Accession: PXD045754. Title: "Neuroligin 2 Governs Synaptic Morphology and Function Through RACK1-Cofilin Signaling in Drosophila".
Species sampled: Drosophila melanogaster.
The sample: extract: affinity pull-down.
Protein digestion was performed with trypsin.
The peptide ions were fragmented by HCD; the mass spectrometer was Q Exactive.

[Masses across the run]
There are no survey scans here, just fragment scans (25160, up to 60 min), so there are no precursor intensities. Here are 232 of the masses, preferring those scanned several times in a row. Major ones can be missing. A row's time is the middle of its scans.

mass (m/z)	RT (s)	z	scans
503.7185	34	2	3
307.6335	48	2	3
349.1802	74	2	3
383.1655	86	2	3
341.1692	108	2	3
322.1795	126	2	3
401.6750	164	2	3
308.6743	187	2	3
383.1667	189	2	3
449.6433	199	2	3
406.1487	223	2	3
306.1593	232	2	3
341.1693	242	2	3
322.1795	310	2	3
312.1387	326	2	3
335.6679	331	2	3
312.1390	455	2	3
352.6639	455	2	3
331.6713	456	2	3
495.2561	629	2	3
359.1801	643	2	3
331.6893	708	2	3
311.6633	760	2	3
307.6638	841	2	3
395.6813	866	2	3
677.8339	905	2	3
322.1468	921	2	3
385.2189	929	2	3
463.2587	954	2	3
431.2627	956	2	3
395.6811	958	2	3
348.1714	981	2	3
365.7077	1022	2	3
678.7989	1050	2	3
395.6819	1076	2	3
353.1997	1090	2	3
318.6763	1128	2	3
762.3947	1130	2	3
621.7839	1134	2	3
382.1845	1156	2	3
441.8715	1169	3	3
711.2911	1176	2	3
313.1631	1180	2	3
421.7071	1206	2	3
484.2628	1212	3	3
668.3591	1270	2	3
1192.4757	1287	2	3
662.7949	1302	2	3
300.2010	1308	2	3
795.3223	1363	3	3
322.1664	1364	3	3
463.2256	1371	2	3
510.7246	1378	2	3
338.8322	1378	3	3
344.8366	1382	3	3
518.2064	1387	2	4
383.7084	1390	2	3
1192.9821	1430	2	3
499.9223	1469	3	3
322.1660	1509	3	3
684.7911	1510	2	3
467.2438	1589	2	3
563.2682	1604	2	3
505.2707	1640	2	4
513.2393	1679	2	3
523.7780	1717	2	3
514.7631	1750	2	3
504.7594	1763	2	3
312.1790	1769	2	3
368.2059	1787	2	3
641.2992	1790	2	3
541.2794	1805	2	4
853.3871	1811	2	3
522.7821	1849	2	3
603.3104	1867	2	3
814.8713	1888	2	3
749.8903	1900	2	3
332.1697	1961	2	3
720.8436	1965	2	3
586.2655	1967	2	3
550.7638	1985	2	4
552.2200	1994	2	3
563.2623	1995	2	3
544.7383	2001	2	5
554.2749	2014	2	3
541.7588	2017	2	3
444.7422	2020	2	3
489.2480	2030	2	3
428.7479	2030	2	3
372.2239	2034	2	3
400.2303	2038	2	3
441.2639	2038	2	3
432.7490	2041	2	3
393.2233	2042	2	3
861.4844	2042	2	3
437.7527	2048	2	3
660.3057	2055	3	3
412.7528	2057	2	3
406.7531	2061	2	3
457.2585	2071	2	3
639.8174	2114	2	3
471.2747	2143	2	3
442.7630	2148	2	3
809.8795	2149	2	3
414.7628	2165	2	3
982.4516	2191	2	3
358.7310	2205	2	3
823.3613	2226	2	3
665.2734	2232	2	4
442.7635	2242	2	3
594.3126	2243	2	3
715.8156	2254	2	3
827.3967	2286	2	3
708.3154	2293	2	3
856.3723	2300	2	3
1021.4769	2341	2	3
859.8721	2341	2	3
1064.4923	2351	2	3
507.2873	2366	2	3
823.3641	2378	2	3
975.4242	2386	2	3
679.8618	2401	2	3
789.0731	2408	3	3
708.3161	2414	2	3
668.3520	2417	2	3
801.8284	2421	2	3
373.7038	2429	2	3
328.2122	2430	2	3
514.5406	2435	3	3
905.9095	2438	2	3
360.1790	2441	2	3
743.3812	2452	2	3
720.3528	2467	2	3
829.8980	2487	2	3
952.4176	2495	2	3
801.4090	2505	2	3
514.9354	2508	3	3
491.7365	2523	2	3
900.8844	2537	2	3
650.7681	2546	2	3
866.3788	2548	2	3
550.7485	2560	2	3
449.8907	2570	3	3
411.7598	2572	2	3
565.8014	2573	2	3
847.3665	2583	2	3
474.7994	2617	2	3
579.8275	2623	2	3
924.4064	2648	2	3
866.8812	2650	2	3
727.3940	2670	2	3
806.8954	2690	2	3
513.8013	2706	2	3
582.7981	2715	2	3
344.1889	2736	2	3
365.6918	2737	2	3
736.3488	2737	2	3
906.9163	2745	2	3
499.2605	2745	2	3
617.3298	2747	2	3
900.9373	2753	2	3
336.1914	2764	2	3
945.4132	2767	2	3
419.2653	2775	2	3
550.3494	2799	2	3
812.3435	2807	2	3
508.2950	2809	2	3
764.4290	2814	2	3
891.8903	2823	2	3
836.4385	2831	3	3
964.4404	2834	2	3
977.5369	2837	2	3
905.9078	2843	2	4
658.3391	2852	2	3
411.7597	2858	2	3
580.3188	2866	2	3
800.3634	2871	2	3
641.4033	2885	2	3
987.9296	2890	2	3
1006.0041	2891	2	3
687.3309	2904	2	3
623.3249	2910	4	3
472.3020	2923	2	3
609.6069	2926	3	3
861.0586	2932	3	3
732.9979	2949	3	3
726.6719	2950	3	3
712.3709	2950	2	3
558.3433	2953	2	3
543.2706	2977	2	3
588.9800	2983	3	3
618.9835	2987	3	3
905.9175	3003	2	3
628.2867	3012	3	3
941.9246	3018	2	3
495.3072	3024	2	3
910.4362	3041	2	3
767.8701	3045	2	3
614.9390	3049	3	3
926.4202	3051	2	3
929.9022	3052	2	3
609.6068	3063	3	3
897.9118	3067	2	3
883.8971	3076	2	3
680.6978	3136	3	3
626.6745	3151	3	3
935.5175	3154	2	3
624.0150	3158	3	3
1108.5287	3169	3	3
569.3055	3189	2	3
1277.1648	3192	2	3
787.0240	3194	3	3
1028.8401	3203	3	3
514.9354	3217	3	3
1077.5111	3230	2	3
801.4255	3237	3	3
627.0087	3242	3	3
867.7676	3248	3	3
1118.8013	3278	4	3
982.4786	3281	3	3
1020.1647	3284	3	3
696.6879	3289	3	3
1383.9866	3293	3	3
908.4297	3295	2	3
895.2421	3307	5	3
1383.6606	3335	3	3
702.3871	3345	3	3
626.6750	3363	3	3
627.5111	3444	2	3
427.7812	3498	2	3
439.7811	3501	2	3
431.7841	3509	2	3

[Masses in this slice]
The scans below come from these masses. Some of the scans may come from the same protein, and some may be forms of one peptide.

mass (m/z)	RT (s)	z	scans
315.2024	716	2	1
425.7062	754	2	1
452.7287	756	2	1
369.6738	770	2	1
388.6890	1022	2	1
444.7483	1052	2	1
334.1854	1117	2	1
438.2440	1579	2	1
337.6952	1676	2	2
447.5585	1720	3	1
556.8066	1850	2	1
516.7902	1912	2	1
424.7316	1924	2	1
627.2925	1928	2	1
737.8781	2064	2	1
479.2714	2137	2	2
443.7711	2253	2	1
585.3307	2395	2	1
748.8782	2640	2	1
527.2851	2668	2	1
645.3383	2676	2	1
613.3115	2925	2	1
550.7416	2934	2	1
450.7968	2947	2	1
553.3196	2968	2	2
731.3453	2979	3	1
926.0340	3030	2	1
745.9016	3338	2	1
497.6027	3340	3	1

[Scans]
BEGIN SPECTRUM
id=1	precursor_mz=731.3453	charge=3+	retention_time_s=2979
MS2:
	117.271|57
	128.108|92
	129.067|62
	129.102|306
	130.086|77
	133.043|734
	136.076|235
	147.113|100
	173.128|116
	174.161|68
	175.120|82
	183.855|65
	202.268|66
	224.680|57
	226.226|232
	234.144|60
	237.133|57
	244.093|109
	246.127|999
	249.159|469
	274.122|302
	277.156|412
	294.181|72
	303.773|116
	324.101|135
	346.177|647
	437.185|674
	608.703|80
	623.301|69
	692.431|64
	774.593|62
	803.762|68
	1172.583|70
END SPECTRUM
Possible identities: unidentified

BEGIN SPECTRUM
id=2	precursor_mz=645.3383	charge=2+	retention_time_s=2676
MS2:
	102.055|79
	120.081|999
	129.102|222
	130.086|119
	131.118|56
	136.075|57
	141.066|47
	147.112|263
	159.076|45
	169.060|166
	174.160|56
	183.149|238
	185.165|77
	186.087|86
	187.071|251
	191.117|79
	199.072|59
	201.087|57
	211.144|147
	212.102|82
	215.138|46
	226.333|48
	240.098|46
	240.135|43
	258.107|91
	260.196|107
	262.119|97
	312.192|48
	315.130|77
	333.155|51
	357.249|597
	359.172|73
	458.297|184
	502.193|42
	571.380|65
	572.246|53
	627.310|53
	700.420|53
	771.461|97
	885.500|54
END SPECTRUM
Possible identities:
1. EGAFNAEITPIK 99%
Source protein: HL08109p (Acaa, Q9VL70)
Peak identities:
| m/z | ion |
|---|---|
| 147.112 | y1+ |
| 260.196 | y2+ |
| 357.249 | y3+ |
| 458.297 | y4+ |
| 571.380 | y5+ |
| 700.420 | y6+ |
| 771.461 | y7+ |
| 885.500 | y8+ |
| 187.071 | b2+ |
| 258.107 | b3+ |
| 129.102 | y1-H2O+ |
| 130.086 | y1-NH3+ |
| 169.060 | b2-H2O+ |
| 240.098 | b3-H2O+ |
| 502.193 | b5-NH3+ |
| 572.246 | b6-H2O+ |
| 102.055 | a1+ |
| 159.076 | a2+ |
| 183.149 | internal PI-CO |
| 186.087 | internal NA |
| 201.087 | internal AE |
| 211.144 | internal PI |
| 215.138 | internal IT |
| 262.119 | internal FN |
| 312.192 | internal ITP |
| 315.130 | internal NAE |
| 333.155 | internal AFN |
| 120.081 | F immonium |

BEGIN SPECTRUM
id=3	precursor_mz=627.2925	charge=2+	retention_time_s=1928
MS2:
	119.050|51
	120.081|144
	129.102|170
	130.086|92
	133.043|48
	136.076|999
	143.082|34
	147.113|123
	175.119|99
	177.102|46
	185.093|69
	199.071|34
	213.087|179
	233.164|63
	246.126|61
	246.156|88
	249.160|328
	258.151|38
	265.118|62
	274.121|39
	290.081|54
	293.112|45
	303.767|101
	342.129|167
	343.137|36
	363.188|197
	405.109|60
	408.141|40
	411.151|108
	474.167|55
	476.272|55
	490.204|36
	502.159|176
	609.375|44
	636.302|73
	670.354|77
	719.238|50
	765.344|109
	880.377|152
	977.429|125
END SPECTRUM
Possible identities:
1. LYPDEC[Carbamidomethyl]ISEK 99%
Source protein: Alpha-galactosidase (CT24026, Q7K127)
Peak identities:
| m/z | ion |
|---|---|
| 147.113 | y1+ |
| 363.188 | y3+ |
| 476.272 | y4+ |
| 636.302 | y5+ |
| 765.344 | y6+ |
| 880.377 | y7+ |
| 977.429 | y8+ |
| 129.102 | y1-H2O+ |
| 130.086 | y1-NH3+ |
| 249.160 | a2+ |
| 185.093 | internal PD-CO |
| 213.087 | internal PD |
| 246.126 | internal C[Carbamidomethyl]I-CO |
| 274.121 | internal C[Carbamidomethyl]I |
| 290.081 | internal EC[Carbamidomethyl] |
| 342.129 | internal PDE |
| 405.109 | internal DEC[Carbamidomethyl] |
| 502.159 | internal PDEC[Carbamidomethyl] |
| 133.043 | C(cam) immonium |
| 136.076 | Y immonium |

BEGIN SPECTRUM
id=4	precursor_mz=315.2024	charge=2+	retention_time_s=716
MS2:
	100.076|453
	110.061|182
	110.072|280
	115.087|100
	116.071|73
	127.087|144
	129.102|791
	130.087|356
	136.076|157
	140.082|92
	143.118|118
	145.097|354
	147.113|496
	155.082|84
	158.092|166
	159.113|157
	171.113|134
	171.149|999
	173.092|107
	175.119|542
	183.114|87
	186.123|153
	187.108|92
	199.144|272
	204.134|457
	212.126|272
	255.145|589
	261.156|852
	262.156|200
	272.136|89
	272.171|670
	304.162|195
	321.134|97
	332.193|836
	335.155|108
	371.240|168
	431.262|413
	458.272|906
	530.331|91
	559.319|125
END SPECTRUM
Possible identities:
1. VVVAGGK 99%
Source protein: T-complex protein 1 subunit theta (CCT8, Q7K3J0)
Peak identities:
| m/z | ion |
|---|---|
| 147.113 | y1+ |
| 204.134 | y2+ |
| 261.156 | y3+ |
| 332.193 | y4+ |
| 431.262 | y5+ |
| 530.331 | y6+ |
| 199.144 | b2+ |
| 129.102 | y1-H2O+ |
| 130.087 | y1-NH3+ |
| 186.123 | y2-H2O+ |
| 187.108 | y2-NH3+ |
| 171.149 | a2+ |

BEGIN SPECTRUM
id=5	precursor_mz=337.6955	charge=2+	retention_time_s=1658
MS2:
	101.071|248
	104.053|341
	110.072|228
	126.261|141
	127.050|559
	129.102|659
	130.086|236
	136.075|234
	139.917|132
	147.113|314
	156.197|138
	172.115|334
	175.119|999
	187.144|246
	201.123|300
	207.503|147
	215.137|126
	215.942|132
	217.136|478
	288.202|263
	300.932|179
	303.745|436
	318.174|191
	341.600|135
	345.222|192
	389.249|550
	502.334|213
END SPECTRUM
Possible identities: unassigned

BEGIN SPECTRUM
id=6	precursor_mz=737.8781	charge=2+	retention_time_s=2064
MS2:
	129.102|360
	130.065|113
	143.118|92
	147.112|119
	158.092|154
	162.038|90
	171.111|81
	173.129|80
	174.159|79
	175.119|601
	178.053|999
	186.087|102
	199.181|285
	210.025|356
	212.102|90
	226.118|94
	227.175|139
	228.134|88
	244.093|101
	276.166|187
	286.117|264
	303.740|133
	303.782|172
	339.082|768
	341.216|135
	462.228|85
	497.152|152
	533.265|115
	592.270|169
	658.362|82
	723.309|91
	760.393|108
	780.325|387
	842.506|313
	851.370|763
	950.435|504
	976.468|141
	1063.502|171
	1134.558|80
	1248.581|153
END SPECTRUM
Possible identities:
1. LLNASSENLAGETR 99%
Source protein: Cullin-2 (Cul2, Q9V9R2)
Peak identities:
| m/z | ion |
|---|---|
| 175.119 | y1+ |
| 276.166 | y2+ |
| 462.228 | y4+ |
| 533.265 | y5+ |
| 760.393 | y7+ |
| 976.468 | y9+ |
| 1063.502 | y10+ |
| 1248.581 | y12+ |
| 227.175 | b2+ |
| 341.216 | b3+ |
| 158.092 | y1-NH3+ |
| 199.181 | a2+ |

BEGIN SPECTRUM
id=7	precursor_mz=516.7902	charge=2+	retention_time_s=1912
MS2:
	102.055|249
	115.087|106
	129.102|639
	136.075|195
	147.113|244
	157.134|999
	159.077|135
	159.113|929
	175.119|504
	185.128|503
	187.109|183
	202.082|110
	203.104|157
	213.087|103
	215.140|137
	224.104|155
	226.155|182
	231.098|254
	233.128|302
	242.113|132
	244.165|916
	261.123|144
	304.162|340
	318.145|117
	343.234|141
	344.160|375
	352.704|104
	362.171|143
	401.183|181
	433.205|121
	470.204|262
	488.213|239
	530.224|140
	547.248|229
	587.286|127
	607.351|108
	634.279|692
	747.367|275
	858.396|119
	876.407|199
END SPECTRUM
Possible identities:
1. LASGPYTVPK 99%
Source protein: Cytochrome P450 4g1 (Cyp4g1, Q9V3S0)
Peak identities:
| m/z | ion |
|---|---|
| 147.113 | y1+ |
| 244.165 | y2+ |
| 343.234 | y3+ |
| 607.351 | y5+ |
| 352.704 | y6++ |
| 185.128 | b2+ |
| 129.102 | y1-H2O+ |
| 226.155 | y2-H2O+ |
| 157.134 | a2+ |
| 224.104 | internal SGP-H2O |
| 242.113 | internal SGP |
| 318.145 | internal GPY |
| 344.160 | internal PYT-H2O |
| 362.171 | internal PYT |
| 136.075 | Y immonium |

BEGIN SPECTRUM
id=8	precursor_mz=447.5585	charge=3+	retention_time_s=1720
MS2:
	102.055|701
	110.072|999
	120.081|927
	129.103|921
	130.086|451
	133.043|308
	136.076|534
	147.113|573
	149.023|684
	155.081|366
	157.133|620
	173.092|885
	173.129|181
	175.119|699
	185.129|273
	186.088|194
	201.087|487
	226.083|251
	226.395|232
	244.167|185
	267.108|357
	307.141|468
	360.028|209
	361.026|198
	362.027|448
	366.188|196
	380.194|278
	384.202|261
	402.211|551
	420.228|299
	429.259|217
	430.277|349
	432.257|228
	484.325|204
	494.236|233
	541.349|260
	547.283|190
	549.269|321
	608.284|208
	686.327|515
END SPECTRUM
Possible identities:
1. IAENGGIHELC[Carbamidomethyl]K 99%
Source protein: Calcium-transporting ATPase (PMCA, Q9V4C7)
Peak identities:
| m/z | ion |
|---|---|
| 147.113 | y1+ |
| 307.141 | y2+ |
| 420.228 | y3+ |
| 549.269 | y4+ |
| 686.327 | y5+ |
| 185.129 | b2+ |
| 129.103 | y1-H2O+ |
| 130.086 | y1-NH3+ |
| 157.133 | a2+ |
| 380.194 | internal IHE |
| 102.055 | E immonium |
| 110.072 | H immonium |
| 133.043 | C(cam) immonium |

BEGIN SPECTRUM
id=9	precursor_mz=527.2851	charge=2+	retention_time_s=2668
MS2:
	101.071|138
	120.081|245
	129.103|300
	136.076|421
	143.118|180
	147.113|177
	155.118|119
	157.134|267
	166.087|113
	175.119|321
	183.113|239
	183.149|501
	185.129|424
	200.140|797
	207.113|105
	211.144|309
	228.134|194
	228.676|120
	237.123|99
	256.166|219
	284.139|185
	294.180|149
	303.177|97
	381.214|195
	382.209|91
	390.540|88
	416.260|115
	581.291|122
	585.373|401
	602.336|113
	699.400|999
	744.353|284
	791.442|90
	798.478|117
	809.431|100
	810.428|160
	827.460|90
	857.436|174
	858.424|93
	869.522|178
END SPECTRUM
Possible identities:
1. VPLYAESFK 99%
Source protein: Beta-ureidopropionase (pyd3, Q6NP10)
Peak identities:
| m/z | ion |
|---|---|
| 147.113 | y1+ |
| 294.180 | y2+ |
| 381.214 | y3+ |
| 581.291 | y5+ |
| 744.353 | y6+ |
| 857.436 | y7+ |
| 129.103 | y1-H2O+ |
| 120.081 | F immonium |
| 136.076 | Y immonium |

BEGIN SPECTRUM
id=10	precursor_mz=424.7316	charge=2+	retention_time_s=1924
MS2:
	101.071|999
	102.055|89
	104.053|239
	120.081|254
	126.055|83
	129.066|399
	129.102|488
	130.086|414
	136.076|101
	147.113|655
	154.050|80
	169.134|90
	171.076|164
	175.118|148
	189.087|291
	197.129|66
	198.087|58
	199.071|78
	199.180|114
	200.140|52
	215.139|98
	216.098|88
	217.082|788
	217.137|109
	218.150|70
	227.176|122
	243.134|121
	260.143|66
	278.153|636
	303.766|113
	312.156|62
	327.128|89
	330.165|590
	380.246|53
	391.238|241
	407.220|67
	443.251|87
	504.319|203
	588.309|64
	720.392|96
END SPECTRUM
Possible identities:
1. GASEIIMK 99%
Source protein: Calcium-transporting ATPase (PMCA, Q9V4C7)
Peak identities:
| m/z | ion |
|---|---|
| 147.113 | y1+ |
| 278.153 | y2+ |
| 391.238 | y3+ |
| 504.319 | y4+ |
| 720.392 | y6+ |
| 129.066 | b2+ |
| 216.098 | b3+ |
| 129.102 | y1-H2O+ |
| 130.086 | y1-NH3+ |
| 260.143 | y2-H2O+ |
| 198.087 | b3-H2O+ |
| 327.128 | b4-H2O+ |
| 101.071 | a2+ |
| 189.087 | internal SE-CO |
| 199.071 | internal SE-H2O |
| 199.180 | internal II-CO |
| 215.139 | internal EI-CO |
| 217.082 | internal SE |
| 227.176 | internal II |
| 243.134 | internal EI |
| 312.156 | internal SEI-H2O |
| 330.165 | internal SEI |
| 443.251 | internal SEII |
| 102.055 | E immonium |
| 104.053 | M immonium |

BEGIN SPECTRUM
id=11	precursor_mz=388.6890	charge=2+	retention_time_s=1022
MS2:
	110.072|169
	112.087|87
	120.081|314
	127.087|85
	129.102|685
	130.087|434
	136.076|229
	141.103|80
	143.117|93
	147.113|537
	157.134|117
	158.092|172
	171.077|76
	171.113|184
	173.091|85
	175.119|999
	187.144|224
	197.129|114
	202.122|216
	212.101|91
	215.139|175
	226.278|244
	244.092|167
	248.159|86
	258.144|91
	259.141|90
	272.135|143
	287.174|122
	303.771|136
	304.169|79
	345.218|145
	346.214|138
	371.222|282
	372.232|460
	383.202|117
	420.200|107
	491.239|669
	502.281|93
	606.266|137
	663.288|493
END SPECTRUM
Possible identities:
1. LGDAMNR 99%
Source protein: Intermembrane lipid transfer protein Vps13 (Vps13, A1Z713)
Peak identities:
| m/z | ion |
|---|---|
| 175.119 | y1+ |
| 420.200 | y3+ |
| 491.239 | y4+ |
| 606.266 | y5+ |
| 663.288 | y6+ |
| 171.113 | b2+ |
| 158.092 | y1-NH3+ |
| 272.135 | y2-NH3+ |
| 143.117 | a2+ |
| 258.144 | a3+ |
| 244.092 | internal GDA |
| 112.087 | R-NH3 immonium |

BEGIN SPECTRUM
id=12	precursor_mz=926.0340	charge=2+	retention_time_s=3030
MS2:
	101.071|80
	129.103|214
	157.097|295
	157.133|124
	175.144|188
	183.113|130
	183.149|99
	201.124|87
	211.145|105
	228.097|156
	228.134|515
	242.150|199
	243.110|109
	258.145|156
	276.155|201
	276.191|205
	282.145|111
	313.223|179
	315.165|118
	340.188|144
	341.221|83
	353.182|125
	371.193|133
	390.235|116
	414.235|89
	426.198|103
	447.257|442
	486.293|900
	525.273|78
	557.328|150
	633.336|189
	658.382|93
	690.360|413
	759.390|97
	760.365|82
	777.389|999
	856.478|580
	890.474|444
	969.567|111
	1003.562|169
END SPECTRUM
Possible identities:
1. VGAIQNSIVIPTTAPIEK 99%
Source protein: Beta-ureidopropionase (pyd3, Q6NP10)
Peak identities:
| m/z | ion |
|---|---|
| 276.155 | y2+ |
| 486.293 | y4+ |
| 557.328 | y5+ |
| 658.382 | y6+ |
| 856.478 | y8+ |
| 969.567 | y9+ |
| 157.097 | b2+ |
| 228.134 | b3+ |
| 341.221 | b4+ |
| 258.145 | y2-H2O+ |
| 129.103 | a2+ |
| 313.223 | a4+ |
| 242.150 | internal GAI |
| 315.165 | internal NSI |
| 340.188 | internal PIE |
| 371.193 | internal PTTA |
| 414.235 | internal NSIV |
| 101.071 | Q immonium |

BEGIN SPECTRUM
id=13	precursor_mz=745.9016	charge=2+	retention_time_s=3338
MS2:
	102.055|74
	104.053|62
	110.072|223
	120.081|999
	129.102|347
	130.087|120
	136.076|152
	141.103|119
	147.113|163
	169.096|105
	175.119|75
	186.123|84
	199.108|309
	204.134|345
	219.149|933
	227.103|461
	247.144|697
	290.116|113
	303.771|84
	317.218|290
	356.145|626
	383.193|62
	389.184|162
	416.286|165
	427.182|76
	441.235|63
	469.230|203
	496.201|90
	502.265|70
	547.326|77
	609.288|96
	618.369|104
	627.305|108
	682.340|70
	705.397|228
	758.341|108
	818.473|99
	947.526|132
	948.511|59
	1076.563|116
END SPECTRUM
Possible identities:
1. VFAPEEISAMVLGK 99%
Source protein: Endoplasmic reticulum chaperone BiP (Hsc70-3, P29844)
Peak identities:
| m/z | ion |
|---|---|
| 147.113 | y1+ |
| 204.134 | y2+ |
| 317.218 | y3+ |
| 416.286 | y4+ |
| 547.326 | y5+ |
| 618.369 | y6+ |
| 705.397 | y7+ |
| 818.473 | y8+ |
| 947.526 | y9+ |
| 1076.563 | y10+ |
| 247.144 | b2+ |
| 129.102 | y1-H2O+ |
| 130.087 | y1-NH3+ |
| 186.123 | y2-H2O+ |
| 219.149 | a2+ |
| 141.103 | internal AP-CO |
| 169.096 | internal AP |
| 199.108 | internal PE-CO |
| 227.103 | internal PE |
| 290.116 | internal SAM |
| 356.145 | internal PEE |
| 389.184 | internal SAMV |
| 427.182 | internal APEE |
| 469.230 | internal PEEI |
| 102.055 | E immonium |
| 104.053 | M immonium |
| 120.081 | F immonium |

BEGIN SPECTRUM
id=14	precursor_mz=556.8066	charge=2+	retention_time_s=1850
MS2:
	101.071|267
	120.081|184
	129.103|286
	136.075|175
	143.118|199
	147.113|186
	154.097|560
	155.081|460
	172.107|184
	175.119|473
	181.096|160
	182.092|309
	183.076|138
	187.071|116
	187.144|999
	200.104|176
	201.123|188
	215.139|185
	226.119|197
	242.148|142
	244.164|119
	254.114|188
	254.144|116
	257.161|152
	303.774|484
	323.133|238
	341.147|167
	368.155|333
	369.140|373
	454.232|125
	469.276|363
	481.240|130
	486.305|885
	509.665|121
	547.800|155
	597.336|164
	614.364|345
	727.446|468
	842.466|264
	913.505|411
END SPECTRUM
Possible identities:
1. QAADIQPTLR 99%
Source protein: GH26015p (Dmel\CG8888, Q7K3N4)
Peak identities:
| m/z | ion |
|---|---|
| 175.119 | y1+ |
| 486.305 | y4+ |
| 614.364 | y5+ |
| 727.446 | y6+ |
| 842.466 | y7+ |
| 913.505 | y8+ |
| 200.104 | b2+ |
| 469.276 | y4-NH3+ |
| 597.336 | y5-NH3+ |
| 182.092 | b2-H2O+ |
| 183.076 | b2-NH3+ |
| 254.114 | b3-NH3+ |
| 368.155 | b4-H2O+ |
| 369.140 | b4-NH3+ |
| 481.240 | b5-H2O+ |
| 101.071 | a1+ |
| 172.107 | a2+ |
| 547.800 | precursor-H2O++ |
| 187.071 | internal AD |
| 187.144 | internal TL-CO |
| 215.139 | internal TL |
| 226.119 | internal QP |
| 454.232 | internal DIQP |

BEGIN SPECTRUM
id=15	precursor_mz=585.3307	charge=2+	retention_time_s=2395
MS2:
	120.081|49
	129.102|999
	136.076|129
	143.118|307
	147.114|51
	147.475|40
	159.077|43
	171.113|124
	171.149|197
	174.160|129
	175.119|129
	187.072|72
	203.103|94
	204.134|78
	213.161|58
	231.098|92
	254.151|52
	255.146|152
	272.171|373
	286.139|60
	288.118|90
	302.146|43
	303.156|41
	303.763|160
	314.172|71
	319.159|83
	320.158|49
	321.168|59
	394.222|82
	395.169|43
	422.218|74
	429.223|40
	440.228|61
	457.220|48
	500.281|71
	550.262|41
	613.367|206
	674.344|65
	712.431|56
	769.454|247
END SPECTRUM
Possible identities:
1. GITEGVIVEPR 99%
Source protein: Inosine triphosphate pyrophosphatase (CG8891, Q9VMW7)
Peak identities:
| m/z | ion |
|---|---|
| 175.119 | y1+ |
| 272.171 | y2+ |
| 500.281 | y4+ |
| 613.367 | y5+ |
| 712.431 | y6+ |
| 171.113 | b2+ |
| 769.454 | b8+ |
| 255.146 | y2-NH3+ |
| 254.151 | b3-H2O+ |
| 143.118 | a2+ |
| 286.139 | internal EGV |
| 288.118 | internal TEG |

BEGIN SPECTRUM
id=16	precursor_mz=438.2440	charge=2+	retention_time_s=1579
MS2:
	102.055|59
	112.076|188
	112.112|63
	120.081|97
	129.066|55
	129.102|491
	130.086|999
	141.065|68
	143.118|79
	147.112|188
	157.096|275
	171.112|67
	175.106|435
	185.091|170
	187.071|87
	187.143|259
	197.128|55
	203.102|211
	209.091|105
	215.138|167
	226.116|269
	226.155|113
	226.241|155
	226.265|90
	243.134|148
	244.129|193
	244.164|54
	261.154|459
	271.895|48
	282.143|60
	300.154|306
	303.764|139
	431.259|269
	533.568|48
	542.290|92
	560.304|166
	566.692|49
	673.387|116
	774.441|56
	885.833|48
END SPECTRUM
Possible identities:
1. TTIEGLNK 99%
Source protein: HL08109p (Acaa, Q9VL70)
Peak identities:
| m/z | ion |
|---|---|
| 147.112 | y1+ |
| 261.154 | y2+ |
| 431.259 | y4+ |
| 560.304 | y5+ |
| 673.387 | y6+ |
| 774.441 | y7+ |
| 203.102 | b2+ |
| 129.102 | y1-H2O+ |
| 130.086 | y1-NH3+ |
| 244.129 | y2-NH3+ |
| 542.290 | y5-H2O+ |
| 185.091 | b2-H2O+ |
| 175.106 | a2+ |
| 143.118 | internal GL-CO |
| 171.112 | internal GL |
| 187.071 | internal EG |
| 187.143 | internal TI-CO |
| 197.128 | internal TI-H2O |
| 215.138 | internal TI |
| 243.134 | internal IE |
| 282.143 | internal IEG-H2O |
| 300.154 | internal IEG |
| 102.055 | E immonium |

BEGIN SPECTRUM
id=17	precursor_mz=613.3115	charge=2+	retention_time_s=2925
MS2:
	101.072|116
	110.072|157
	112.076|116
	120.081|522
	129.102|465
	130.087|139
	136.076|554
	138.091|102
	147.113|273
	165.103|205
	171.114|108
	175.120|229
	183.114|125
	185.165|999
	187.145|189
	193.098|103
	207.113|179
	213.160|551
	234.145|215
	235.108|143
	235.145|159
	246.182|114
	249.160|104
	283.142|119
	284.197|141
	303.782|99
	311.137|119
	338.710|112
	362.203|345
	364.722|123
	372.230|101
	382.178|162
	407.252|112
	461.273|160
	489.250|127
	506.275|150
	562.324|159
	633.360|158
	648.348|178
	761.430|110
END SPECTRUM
Possible identities:
1. SDVYLAAPSFR 90%
Source protein: leucine--tRNA ligase (LeuRS-m, Q9VZ82)
Peak identities:
| m/z | ion |
|---|---|
| 175.120 | y1+ |
| 506.275 | y4+ |
| 648.348 | y6+ |
| 761.430 | y7+ |
| 489.250 | y4-NH3+ |
| 120.081 | F immonium |
| 136.076 | Y immonium |
Further peaks fit a co-eluting peptide: VIAYFATVGASK, charge 2, m/z 613.84; its peaks: y1+ 147.113, b2+ 213.160, y2+ 234.145, b3+ 284.197, y4+ 362.203, y5+ 461.273, y7+ 633.360

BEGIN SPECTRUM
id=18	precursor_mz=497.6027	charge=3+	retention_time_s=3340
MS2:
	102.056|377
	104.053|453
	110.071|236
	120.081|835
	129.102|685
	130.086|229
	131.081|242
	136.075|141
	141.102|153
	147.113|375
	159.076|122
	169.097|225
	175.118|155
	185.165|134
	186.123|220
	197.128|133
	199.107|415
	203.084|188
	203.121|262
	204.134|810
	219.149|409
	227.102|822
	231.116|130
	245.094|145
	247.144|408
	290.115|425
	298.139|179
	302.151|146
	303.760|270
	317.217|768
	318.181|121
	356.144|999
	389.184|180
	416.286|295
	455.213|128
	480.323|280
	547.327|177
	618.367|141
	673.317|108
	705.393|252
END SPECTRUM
Same neutral mass as scan 13, in a different charge state and at about the same time. Recurring here: scan 13's b2+, y1+, y2+, y3+, y4+, y5+, y6+ and y7+.
Possible identities:
1. VFAPEEISAMVLGK 99%
Source protein: Endoplasmic reticulum chaperone BiP (Hsc70-3, P29844)
Peak identities:
| m/z | ion |
|---|---|
| 147.113 | y1+ |
| 204.134 | y2+ |
| 317.217 | y3+ |
| 416.286 | y4+ |
| 547.327 | y5+ |
| 618.367 | y6+ |
| 705.393 | y7+ |
| 247.144 | b2+ |
| 318.181 | b3+ |
| 673.317 | b6+ |
| 129.102 | y1-H2O+ |
| 130.086 | y1-NH3+ |
| 186.123 | y2-H2O+ |
| 219.149 | a2+ |
| 131.081 | internal SA-CO |
| 141.102 | internal AP-CO |
| 159.076 | internal SA |
| 169.097 | internal AP |
| 199.107 | internal PE-CO |
| 203.084 | internal AM |
| 203.121 | internal MV-CO |
| 227.102 | internal PE |
| 231.116 | internal MV |
| 290.115 | internal SAM |
| 298.139 | internal APE |
| 302.151 | internal AMV |
| 356.144 | internal PEE |
| 389.184 | internal SAMV |
| 102.056 | E immonium |
| 104.053 | M immonium |
| 120.081 | F immonium |

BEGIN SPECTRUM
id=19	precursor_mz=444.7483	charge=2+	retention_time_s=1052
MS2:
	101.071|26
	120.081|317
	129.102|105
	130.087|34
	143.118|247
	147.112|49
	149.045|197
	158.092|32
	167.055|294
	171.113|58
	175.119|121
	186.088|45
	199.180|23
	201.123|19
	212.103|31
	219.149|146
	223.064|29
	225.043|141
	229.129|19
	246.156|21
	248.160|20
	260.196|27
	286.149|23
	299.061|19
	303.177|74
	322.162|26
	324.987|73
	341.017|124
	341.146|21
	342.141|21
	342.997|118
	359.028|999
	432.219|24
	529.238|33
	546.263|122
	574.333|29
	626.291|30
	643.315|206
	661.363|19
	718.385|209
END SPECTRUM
Possible identities:
1. AVGSQSLAR 95%
Source protein: Delta(3,5)-Delta(2,4)-dienoyl-CoA isomerase, mitochondrial (Dmel\CG9577, Q9W5W8)
Peak identities:
| m/z | ion |
|---|---|
| 175.119 | y1+ |
| 246.156 | y2+ |
| 574.333 | y5+ |
| 661.363 | y6+ |
| 718.385 | y7+ |
| 171.113 | b2+ |
| 158.092 | y1-NH3+ |
| 229.129 | y2-NH3+ |
| 143.118 | a2+ |
| 101.071 | Q immonium |

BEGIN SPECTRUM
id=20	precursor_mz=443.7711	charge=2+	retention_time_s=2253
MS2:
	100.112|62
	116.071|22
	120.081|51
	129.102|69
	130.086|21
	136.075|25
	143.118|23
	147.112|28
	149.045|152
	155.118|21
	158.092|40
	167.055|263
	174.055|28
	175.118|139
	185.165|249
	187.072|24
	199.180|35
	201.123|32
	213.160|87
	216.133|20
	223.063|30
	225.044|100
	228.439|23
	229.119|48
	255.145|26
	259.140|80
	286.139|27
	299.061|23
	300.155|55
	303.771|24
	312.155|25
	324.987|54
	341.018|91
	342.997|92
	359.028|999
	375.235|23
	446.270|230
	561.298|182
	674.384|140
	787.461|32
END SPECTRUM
Possible identities:
1. VLIDAVTR 99%
Source protein: GH26015p (Dmel\CG8888, Q7K3N4)
Peak identities:
| m/z | ion |
|---|---|
| 175.118 | y1+ |
| 375.235 | y3+ |
| 446.270 | y4+ |
| 561.298 | y5+ |
| 674.384 | y6+ |
| 787.461 | y7+ |
| 213.160 | b2+ |
| 158.092 | y1-NH3+ |
| 259.140 | y2-NH3+ |
| 185.165 | a2+ |
| 286.139 | internal DAV |
| 300.155 | internal IDA |

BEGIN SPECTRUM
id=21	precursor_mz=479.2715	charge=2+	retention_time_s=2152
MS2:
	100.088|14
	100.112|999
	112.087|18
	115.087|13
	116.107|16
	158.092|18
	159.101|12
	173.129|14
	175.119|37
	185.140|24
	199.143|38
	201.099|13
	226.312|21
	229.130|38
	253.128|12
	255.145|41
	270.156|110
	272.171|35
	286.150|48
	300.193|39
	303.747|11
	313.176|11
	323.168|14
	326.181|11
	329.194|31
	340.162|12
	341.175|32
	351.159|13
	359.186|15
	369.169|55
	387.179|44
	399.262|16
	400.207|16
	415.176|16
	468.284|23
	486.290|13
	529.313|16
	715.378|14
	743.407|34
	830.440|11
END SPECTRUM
Possible identities:
1. TVADSLVPR 65%
Source protein: Ionotropic receptor 52a (Ir52a, A1ZA14), if the peptide is right
Peak identities:
| m/z | ion |
|---|---|
| 175.119 | y1+ |
| 272.171 | y2+ |
| 158.092 | y1-NH3+ |
| 255.145 | y2-NH3+ |
| 173.129 | a2+ |
| 112.087 | R-NH3 immonium |

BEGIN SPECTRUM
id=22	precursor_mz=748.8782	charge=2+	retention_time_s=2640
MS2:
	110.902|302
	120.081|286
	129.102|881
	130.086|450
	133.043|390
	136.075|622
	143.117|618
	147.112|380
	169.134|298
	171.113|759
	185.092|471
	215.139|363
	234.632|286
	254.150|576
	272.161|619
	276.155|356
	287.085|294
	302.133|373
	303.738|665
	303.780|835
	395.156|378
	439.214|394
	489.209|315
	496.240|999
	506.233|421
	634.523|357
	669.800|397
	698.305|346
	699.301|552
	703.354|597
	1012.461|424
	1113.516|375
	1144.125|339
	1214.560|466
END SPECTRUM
Possible identities:
1. LGITTAEISDGYEK 95%
2. LGTITAEISDGYEK 5%
These differ by one swap of neighbours.
Source protein: T-complex protein 1 subunit theta (CCT8, Q7K3J0)
Peak identities (first sequence):
| m/z | ion |
|---|---|
| 147.112 | y1+ |
| 276.155 | y2+ |
| 439.214 | y3+ |
| 496.240 | y4+ |
| 698.305 | y6+ |
| 506.233 | y9++ |
| 171.113 | b2+ |
| 129.102 | y1-H2O+ |
| 130.086 | y1-NH3+ |
| 143.117 | a2+ |
| 254.150 | internal GIT-H2O |
| 272.161 | internal GIT |
| 302.133 | internal TAE |
| 136.075 | Y immonium |

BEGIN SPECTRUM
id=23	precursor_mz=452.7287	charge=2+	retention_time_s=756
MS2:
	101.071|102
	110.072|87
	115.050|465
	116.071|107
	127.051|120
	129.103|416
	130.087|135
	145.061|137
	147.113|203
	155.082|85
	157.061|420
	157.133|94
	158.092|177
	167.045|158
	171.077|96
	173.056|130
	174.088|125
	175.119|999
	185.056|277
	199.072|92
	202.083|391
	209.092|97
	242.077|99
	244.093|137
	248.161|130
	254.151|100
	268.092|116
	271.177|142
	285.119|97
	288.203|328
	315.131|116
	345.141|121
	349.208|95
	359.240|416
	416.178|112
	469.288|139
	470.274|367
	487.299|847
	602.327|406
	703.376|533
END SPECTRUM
Possible identities:
1. SNTDQAIR 99%
Source protein: Calcium-transporting ATPase (PMCA, Q9V4C7)
Peak identities:
| m/z | ion |
|---|---|
| 175.119 | y1+ |
| 288.203 | y2+ |
| 359.240 | y3+ |
| 487.299 | y4+ |
| 602.327 | y5+ |
| 703.376 | y6+ |
| 202.083 | b2+ |
| 158.092 | y1-NH3+ |
| 271.177 | y2-NH3+ |
| 469.288 | y4-H2O+ |
| 470.274 | y4-NH3+ |
| 185.056 | b2-NH3+ |
| 285.119 | b3-H2O+ |
| 174.088 | a2+ |
| 244.093 | internal DQ |
| 315.131 | internal DQA |
| 345.141 | internal TDQ |
| 416.178 | internal TDQA |
| 101.071 | Q immonium |

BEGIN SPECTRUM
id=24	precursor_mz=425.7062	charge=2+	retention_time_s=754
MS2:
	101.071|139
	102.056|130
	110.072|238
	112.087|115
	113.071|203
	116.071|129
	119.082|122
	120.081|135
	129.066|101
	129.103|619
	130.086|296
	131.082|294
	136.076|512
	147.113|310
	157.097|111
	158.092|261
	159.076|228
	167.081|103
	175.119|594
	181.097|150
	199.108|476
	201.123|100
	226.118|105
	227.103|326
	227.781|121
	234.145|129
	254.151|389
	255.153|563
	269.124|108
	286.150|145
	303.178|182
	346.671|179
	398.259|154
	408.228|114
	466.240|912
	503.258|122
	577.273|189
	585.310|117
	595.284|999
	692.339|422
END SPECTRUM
Possible identities:
1. ASPEYQR 99%
Source protein: Uncharacterized protein, isoform T (CG3950, M9PDW8)
Peak identities:
| m/z | ion |
|---|---|
| 175.119 | y1+ |
| 303.178 | y2+ |
| 466.240 | y3+ |
| 595.284 | y4+ |
| 692.339 | y5+ |
| 346.671 | y5++ |
| 159.076 | b2+ |
| 158.092 | y1-NH3+ |
| 286.150 | y2-NH3+ |
| 577.273 | y4-H2O+ |
| 131.082 | a2+ |
| 199.108 | internal PE-CO |
| 227.103 | internal PE |
| 101.071 | Q immonium |
| 102.056 | E immonium |
| 112.087 | R-NH3 immonium |
| 136.076 | Y immonium |

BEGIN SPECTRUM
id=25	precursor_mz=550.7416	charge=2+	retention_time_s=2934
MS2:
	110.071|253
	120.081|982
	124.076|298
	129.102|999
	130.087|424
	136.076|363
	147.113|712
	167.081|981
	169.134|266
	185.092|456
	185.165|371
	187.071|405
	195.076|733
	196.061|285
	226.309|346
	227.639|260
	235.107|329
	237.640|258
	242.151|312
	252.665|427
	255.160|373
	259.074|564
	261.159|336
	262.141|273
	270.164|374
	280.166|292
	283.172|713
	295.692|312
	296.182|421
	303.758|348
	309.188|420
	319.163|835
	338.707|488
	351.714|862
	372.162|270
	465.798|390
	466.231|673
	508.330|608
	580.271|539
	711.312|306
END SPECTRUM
Possible identities:
1. EM[Oxidation]LMNFGDK 99%
Source protein: Myosin regulatory light chain 2 (Mlc2, P18432)
Peak identities:
| m/z | ion |
|---|---|
| 147.113 | y1+ |
| 262.141 | y2+ |
| 319.163 | y3+ |
| 466.231 | y4+ |
| 580.271 | y5+ |
| 711.312 | y6+ |
| 129.102 | y1-H2O+ |
| 130.087 | y1-NH3+ |
| 259.074 | b2-H2O+ |
| 372.162 | b3-H2O+ |
| 120.081 | F immonium |

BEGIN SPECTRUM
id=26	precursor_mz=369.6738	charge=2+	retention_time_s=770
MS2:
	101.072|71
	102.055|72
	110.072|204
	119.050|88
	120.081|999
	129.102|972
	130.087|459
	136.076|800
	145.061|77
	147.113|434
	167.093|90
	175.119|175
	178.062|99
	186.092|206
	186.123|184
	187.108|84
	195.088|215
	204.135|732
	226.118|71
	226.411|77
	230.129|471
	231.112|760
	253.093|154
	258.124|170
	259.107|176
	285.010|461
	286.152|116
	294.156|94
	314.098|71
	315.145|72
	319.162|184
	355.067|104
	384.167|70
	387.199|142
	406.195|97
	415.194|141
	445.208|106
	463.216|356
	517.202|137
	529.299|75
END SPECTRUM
Possible identities:
1. QFGSDGK 99%
Source protein: ATP synthase-coupling factor 6, mitochondrial (ATPsynCF6, Q24407)
Peak identities:
| m/z | ion |
|---|---|
| 147.113 | y1+ |
| 204.135 | y2+ |
| 319.162 | y3+ |
| 406.195 | y4+ |
| 463.216 | y5+ |
| 129.102 | y1-H2O+ |
| 130.087 | y1-NH3+ |
| 186.123 | y2-H2O+ |
| 187.108 | y2-NH3+ |
| 195.088 | y4-NH3++ |
| 445.208 | y5-H2O+ |
| 258.124 | b2-H2O+ |
| 259.107 | b2-NH3+ |
| 315.145 | b3-H2O+ |
| 517.202 | b5-H2O+ |
| 101.072 | a1+ |
| 145.061 | internal GS |
| 120.081 | F immonium |

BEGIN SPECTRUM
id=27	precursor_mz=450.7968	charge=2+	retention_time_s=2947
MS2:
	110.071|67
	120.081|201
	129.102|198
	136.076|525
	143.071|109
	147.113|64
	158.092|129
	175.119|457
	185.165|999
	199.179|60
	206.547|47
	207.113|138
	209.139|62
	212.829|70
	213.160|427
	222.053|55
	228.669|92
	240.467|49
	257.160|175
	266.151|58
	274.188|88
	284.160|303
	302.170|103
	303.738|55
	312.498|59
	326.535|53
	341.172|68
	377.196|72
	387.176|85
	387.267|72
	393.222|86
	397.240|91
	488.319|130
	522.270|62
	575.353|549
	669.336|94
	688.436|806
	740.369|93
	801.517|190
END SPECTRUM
Possible identities:
1. VLLSTIVR 99%
Source protein: Cytochrome P450 4g1 (Cyp4g1, Q9V3S0)
Peak identities:
| m/z | ion |
|---|---|
| 175.119 | y1+ |
| 274.188 | y2+ |
| 387.267 | y3+ |
| 488.319 | y4+ |
| 575.353 | y5+ |
| 688.436 | y6+ |
| 801.517 | y7+ |
| 213.160 | b2+ |
| 158.092 | y1-NH3+ |
| 257.160 | y2-NH3+ |
| 185.165 | a2+ |
| 284.160 | internal LST-H2O |
| 302.170 | internal LST |

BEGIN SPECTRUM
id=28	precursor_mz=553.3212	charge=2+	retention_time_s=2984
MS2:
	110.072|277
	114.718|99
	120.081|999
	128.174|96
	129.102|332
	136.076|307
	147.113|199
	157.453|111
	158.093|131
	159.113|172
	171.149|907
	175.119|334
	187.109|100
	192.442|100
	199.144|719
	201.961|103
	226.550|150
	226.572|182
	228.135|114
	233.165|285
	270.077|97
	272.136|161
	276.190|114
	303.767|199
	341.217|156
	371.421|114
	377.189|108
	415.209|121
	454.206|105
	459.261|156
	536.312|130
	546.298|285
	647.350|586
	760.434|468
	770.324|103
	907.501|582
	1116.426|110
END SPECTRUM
Possible identities:
1. VVFLTSGLNR 99%
Source protein: GH26015p (Dmel\CG8888, Q7K3N4)
Peak identities:
| m/z | ion |
|---|---|
| 175.119 | y1+ |
| 459.261 | y4+ |
| 546.298 | y5+ |
| 647.350 | y6+ |
| 760.434 | y7+ |
| 907.501 | y8+ |
| 199.144 | b2+ |
| 158.093 | y1-NH3+ |
| 272.136 | y2-NH3+ |
| 171.149 | a2+ |
| 228.135 | internal LN |
| 120.081 | F immonium |

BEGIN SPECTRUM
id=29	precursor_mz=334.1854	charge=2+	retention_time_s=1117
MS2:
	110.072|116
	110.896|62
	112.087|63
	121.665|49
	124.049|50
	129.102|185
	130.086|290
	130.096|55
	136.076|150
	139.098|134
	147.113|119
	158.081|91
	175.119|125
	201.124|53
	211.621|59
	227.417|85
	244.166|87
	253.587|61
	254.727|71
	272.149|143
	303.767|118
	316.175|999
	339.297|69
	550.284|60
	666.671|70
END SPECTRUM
Possible identities: no confident match

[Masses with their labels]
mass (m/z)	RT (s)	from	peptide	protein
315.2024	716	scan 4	VVVAGGK	CCT8
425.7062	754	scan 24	ASPEYQR	Uncharacterized protein, isoform T (M9PDW8)
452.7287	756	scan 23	SNTDQAIR	PMCA
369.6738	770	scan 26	QFGSDGK	ATPsynCF6
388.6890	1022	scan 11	LGDAMNR	Vps13
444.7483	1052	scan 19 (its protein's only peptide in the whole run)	AVGSQSLAR	Delta(3,5)-Delta(2,4)-dienoyl-CoA isomerase, mitochondrial (Q9W5W8) (rests on one peptide)
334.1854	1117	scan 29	unassigned	-
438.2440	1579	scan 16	TTIEGLNK	Acaa
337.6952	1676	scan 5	unassigned	-
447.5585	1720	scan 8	IAENGGIHELC[Carbamidomethyl]K	PMCA
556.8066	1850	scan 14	QAADIQPTLR	GH26015p (Q7K3N4)
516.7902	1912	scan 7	LASGPYTVPK	Cyp4g1
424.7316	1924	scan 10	GASEIIMK	PMCA
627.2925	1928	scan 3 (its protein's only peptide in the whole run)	LYPDEC[Carbamidomethyl]ISEK	Alpha-galactosidase (Q7K127) (rests on one peptide)
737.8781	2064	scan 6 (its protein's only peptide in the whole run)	LLNASSENLAGETR	Cul2 (rests on one peptide)
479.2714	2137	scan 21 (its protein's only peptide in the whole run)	TVADSLVPR (uncertain)	Ir52a, if the peptide is right (rests on one peptide)
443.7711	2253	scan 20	VLIDAVTR	GH26015p (Q7K3N4)
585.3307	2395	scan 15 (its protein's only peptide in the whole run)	GITEGVIVEPR	CG8891 (rests on one peptide)
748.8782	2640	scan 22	LGITTAEISDGYEK	CCT8
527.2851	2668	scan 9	VPLYAESFK	pyd3
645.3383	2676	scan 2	EGAFNAEITPIK	Acaa
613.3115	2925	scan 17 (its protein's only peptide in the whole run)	SDVYLAAPSFR	LeuRS-m (rests on one peptide)
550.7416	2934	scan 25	EM[Oxidation]LMNFGDK	Mlc2
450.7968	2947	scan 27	VLLSTIVR	Cyp4g1
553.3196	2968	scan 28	VVFLTSGLNR	GH26015p (Q7K3N4)
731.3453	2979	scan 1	unassigned	-
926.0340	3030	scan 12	VGAIQNSIVIPTTAPIEK	pyd3
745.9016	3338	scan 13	VFAPEEISAMVLGK	Hsc70-3
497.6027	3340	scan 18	VFAPEEISAMVLGK	Hsc70-3

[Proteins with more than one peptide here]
- Scans 2 and 16: 2 peptides of HL08109p (Acaa, Q9VL70). These scans cover residues 198-209 and 229-236 of its 398 residues.
- Scans 4 and 22: 2 peptides of T-complex protein 1 subunit theta (CCT8, Q7K3J0). These scans cover residues 121-134 and 290-296 of its 546 residues.
- Scans 7 and 27: 2 peptides of Cytochrome P450 4g1 (Cyp4g1, Q9V3S0). These scans cover residues 436-445 and 509-516 of its 556 residues.
- Scans 8, 10 and 23: 3 peptides of Calcium-transporting ATPase (PMCA, Q9V4C7). These scans cover residues 33-44, 586-593 and 1128-1135 of its 1206 residues.
- Scans 9 and 12: 2 peptides of Beta-ureidopropionase (pyd3, Q6NP10). These scans cover residues 97-114 and 385-393 of its 408 residues.
- Scans 14, 20 and 28: 3 peptides of GH26015p (Dmel\CG8888, Q7K3N4). These scans cover residues 230-239 and 330-347 of its 388 residues.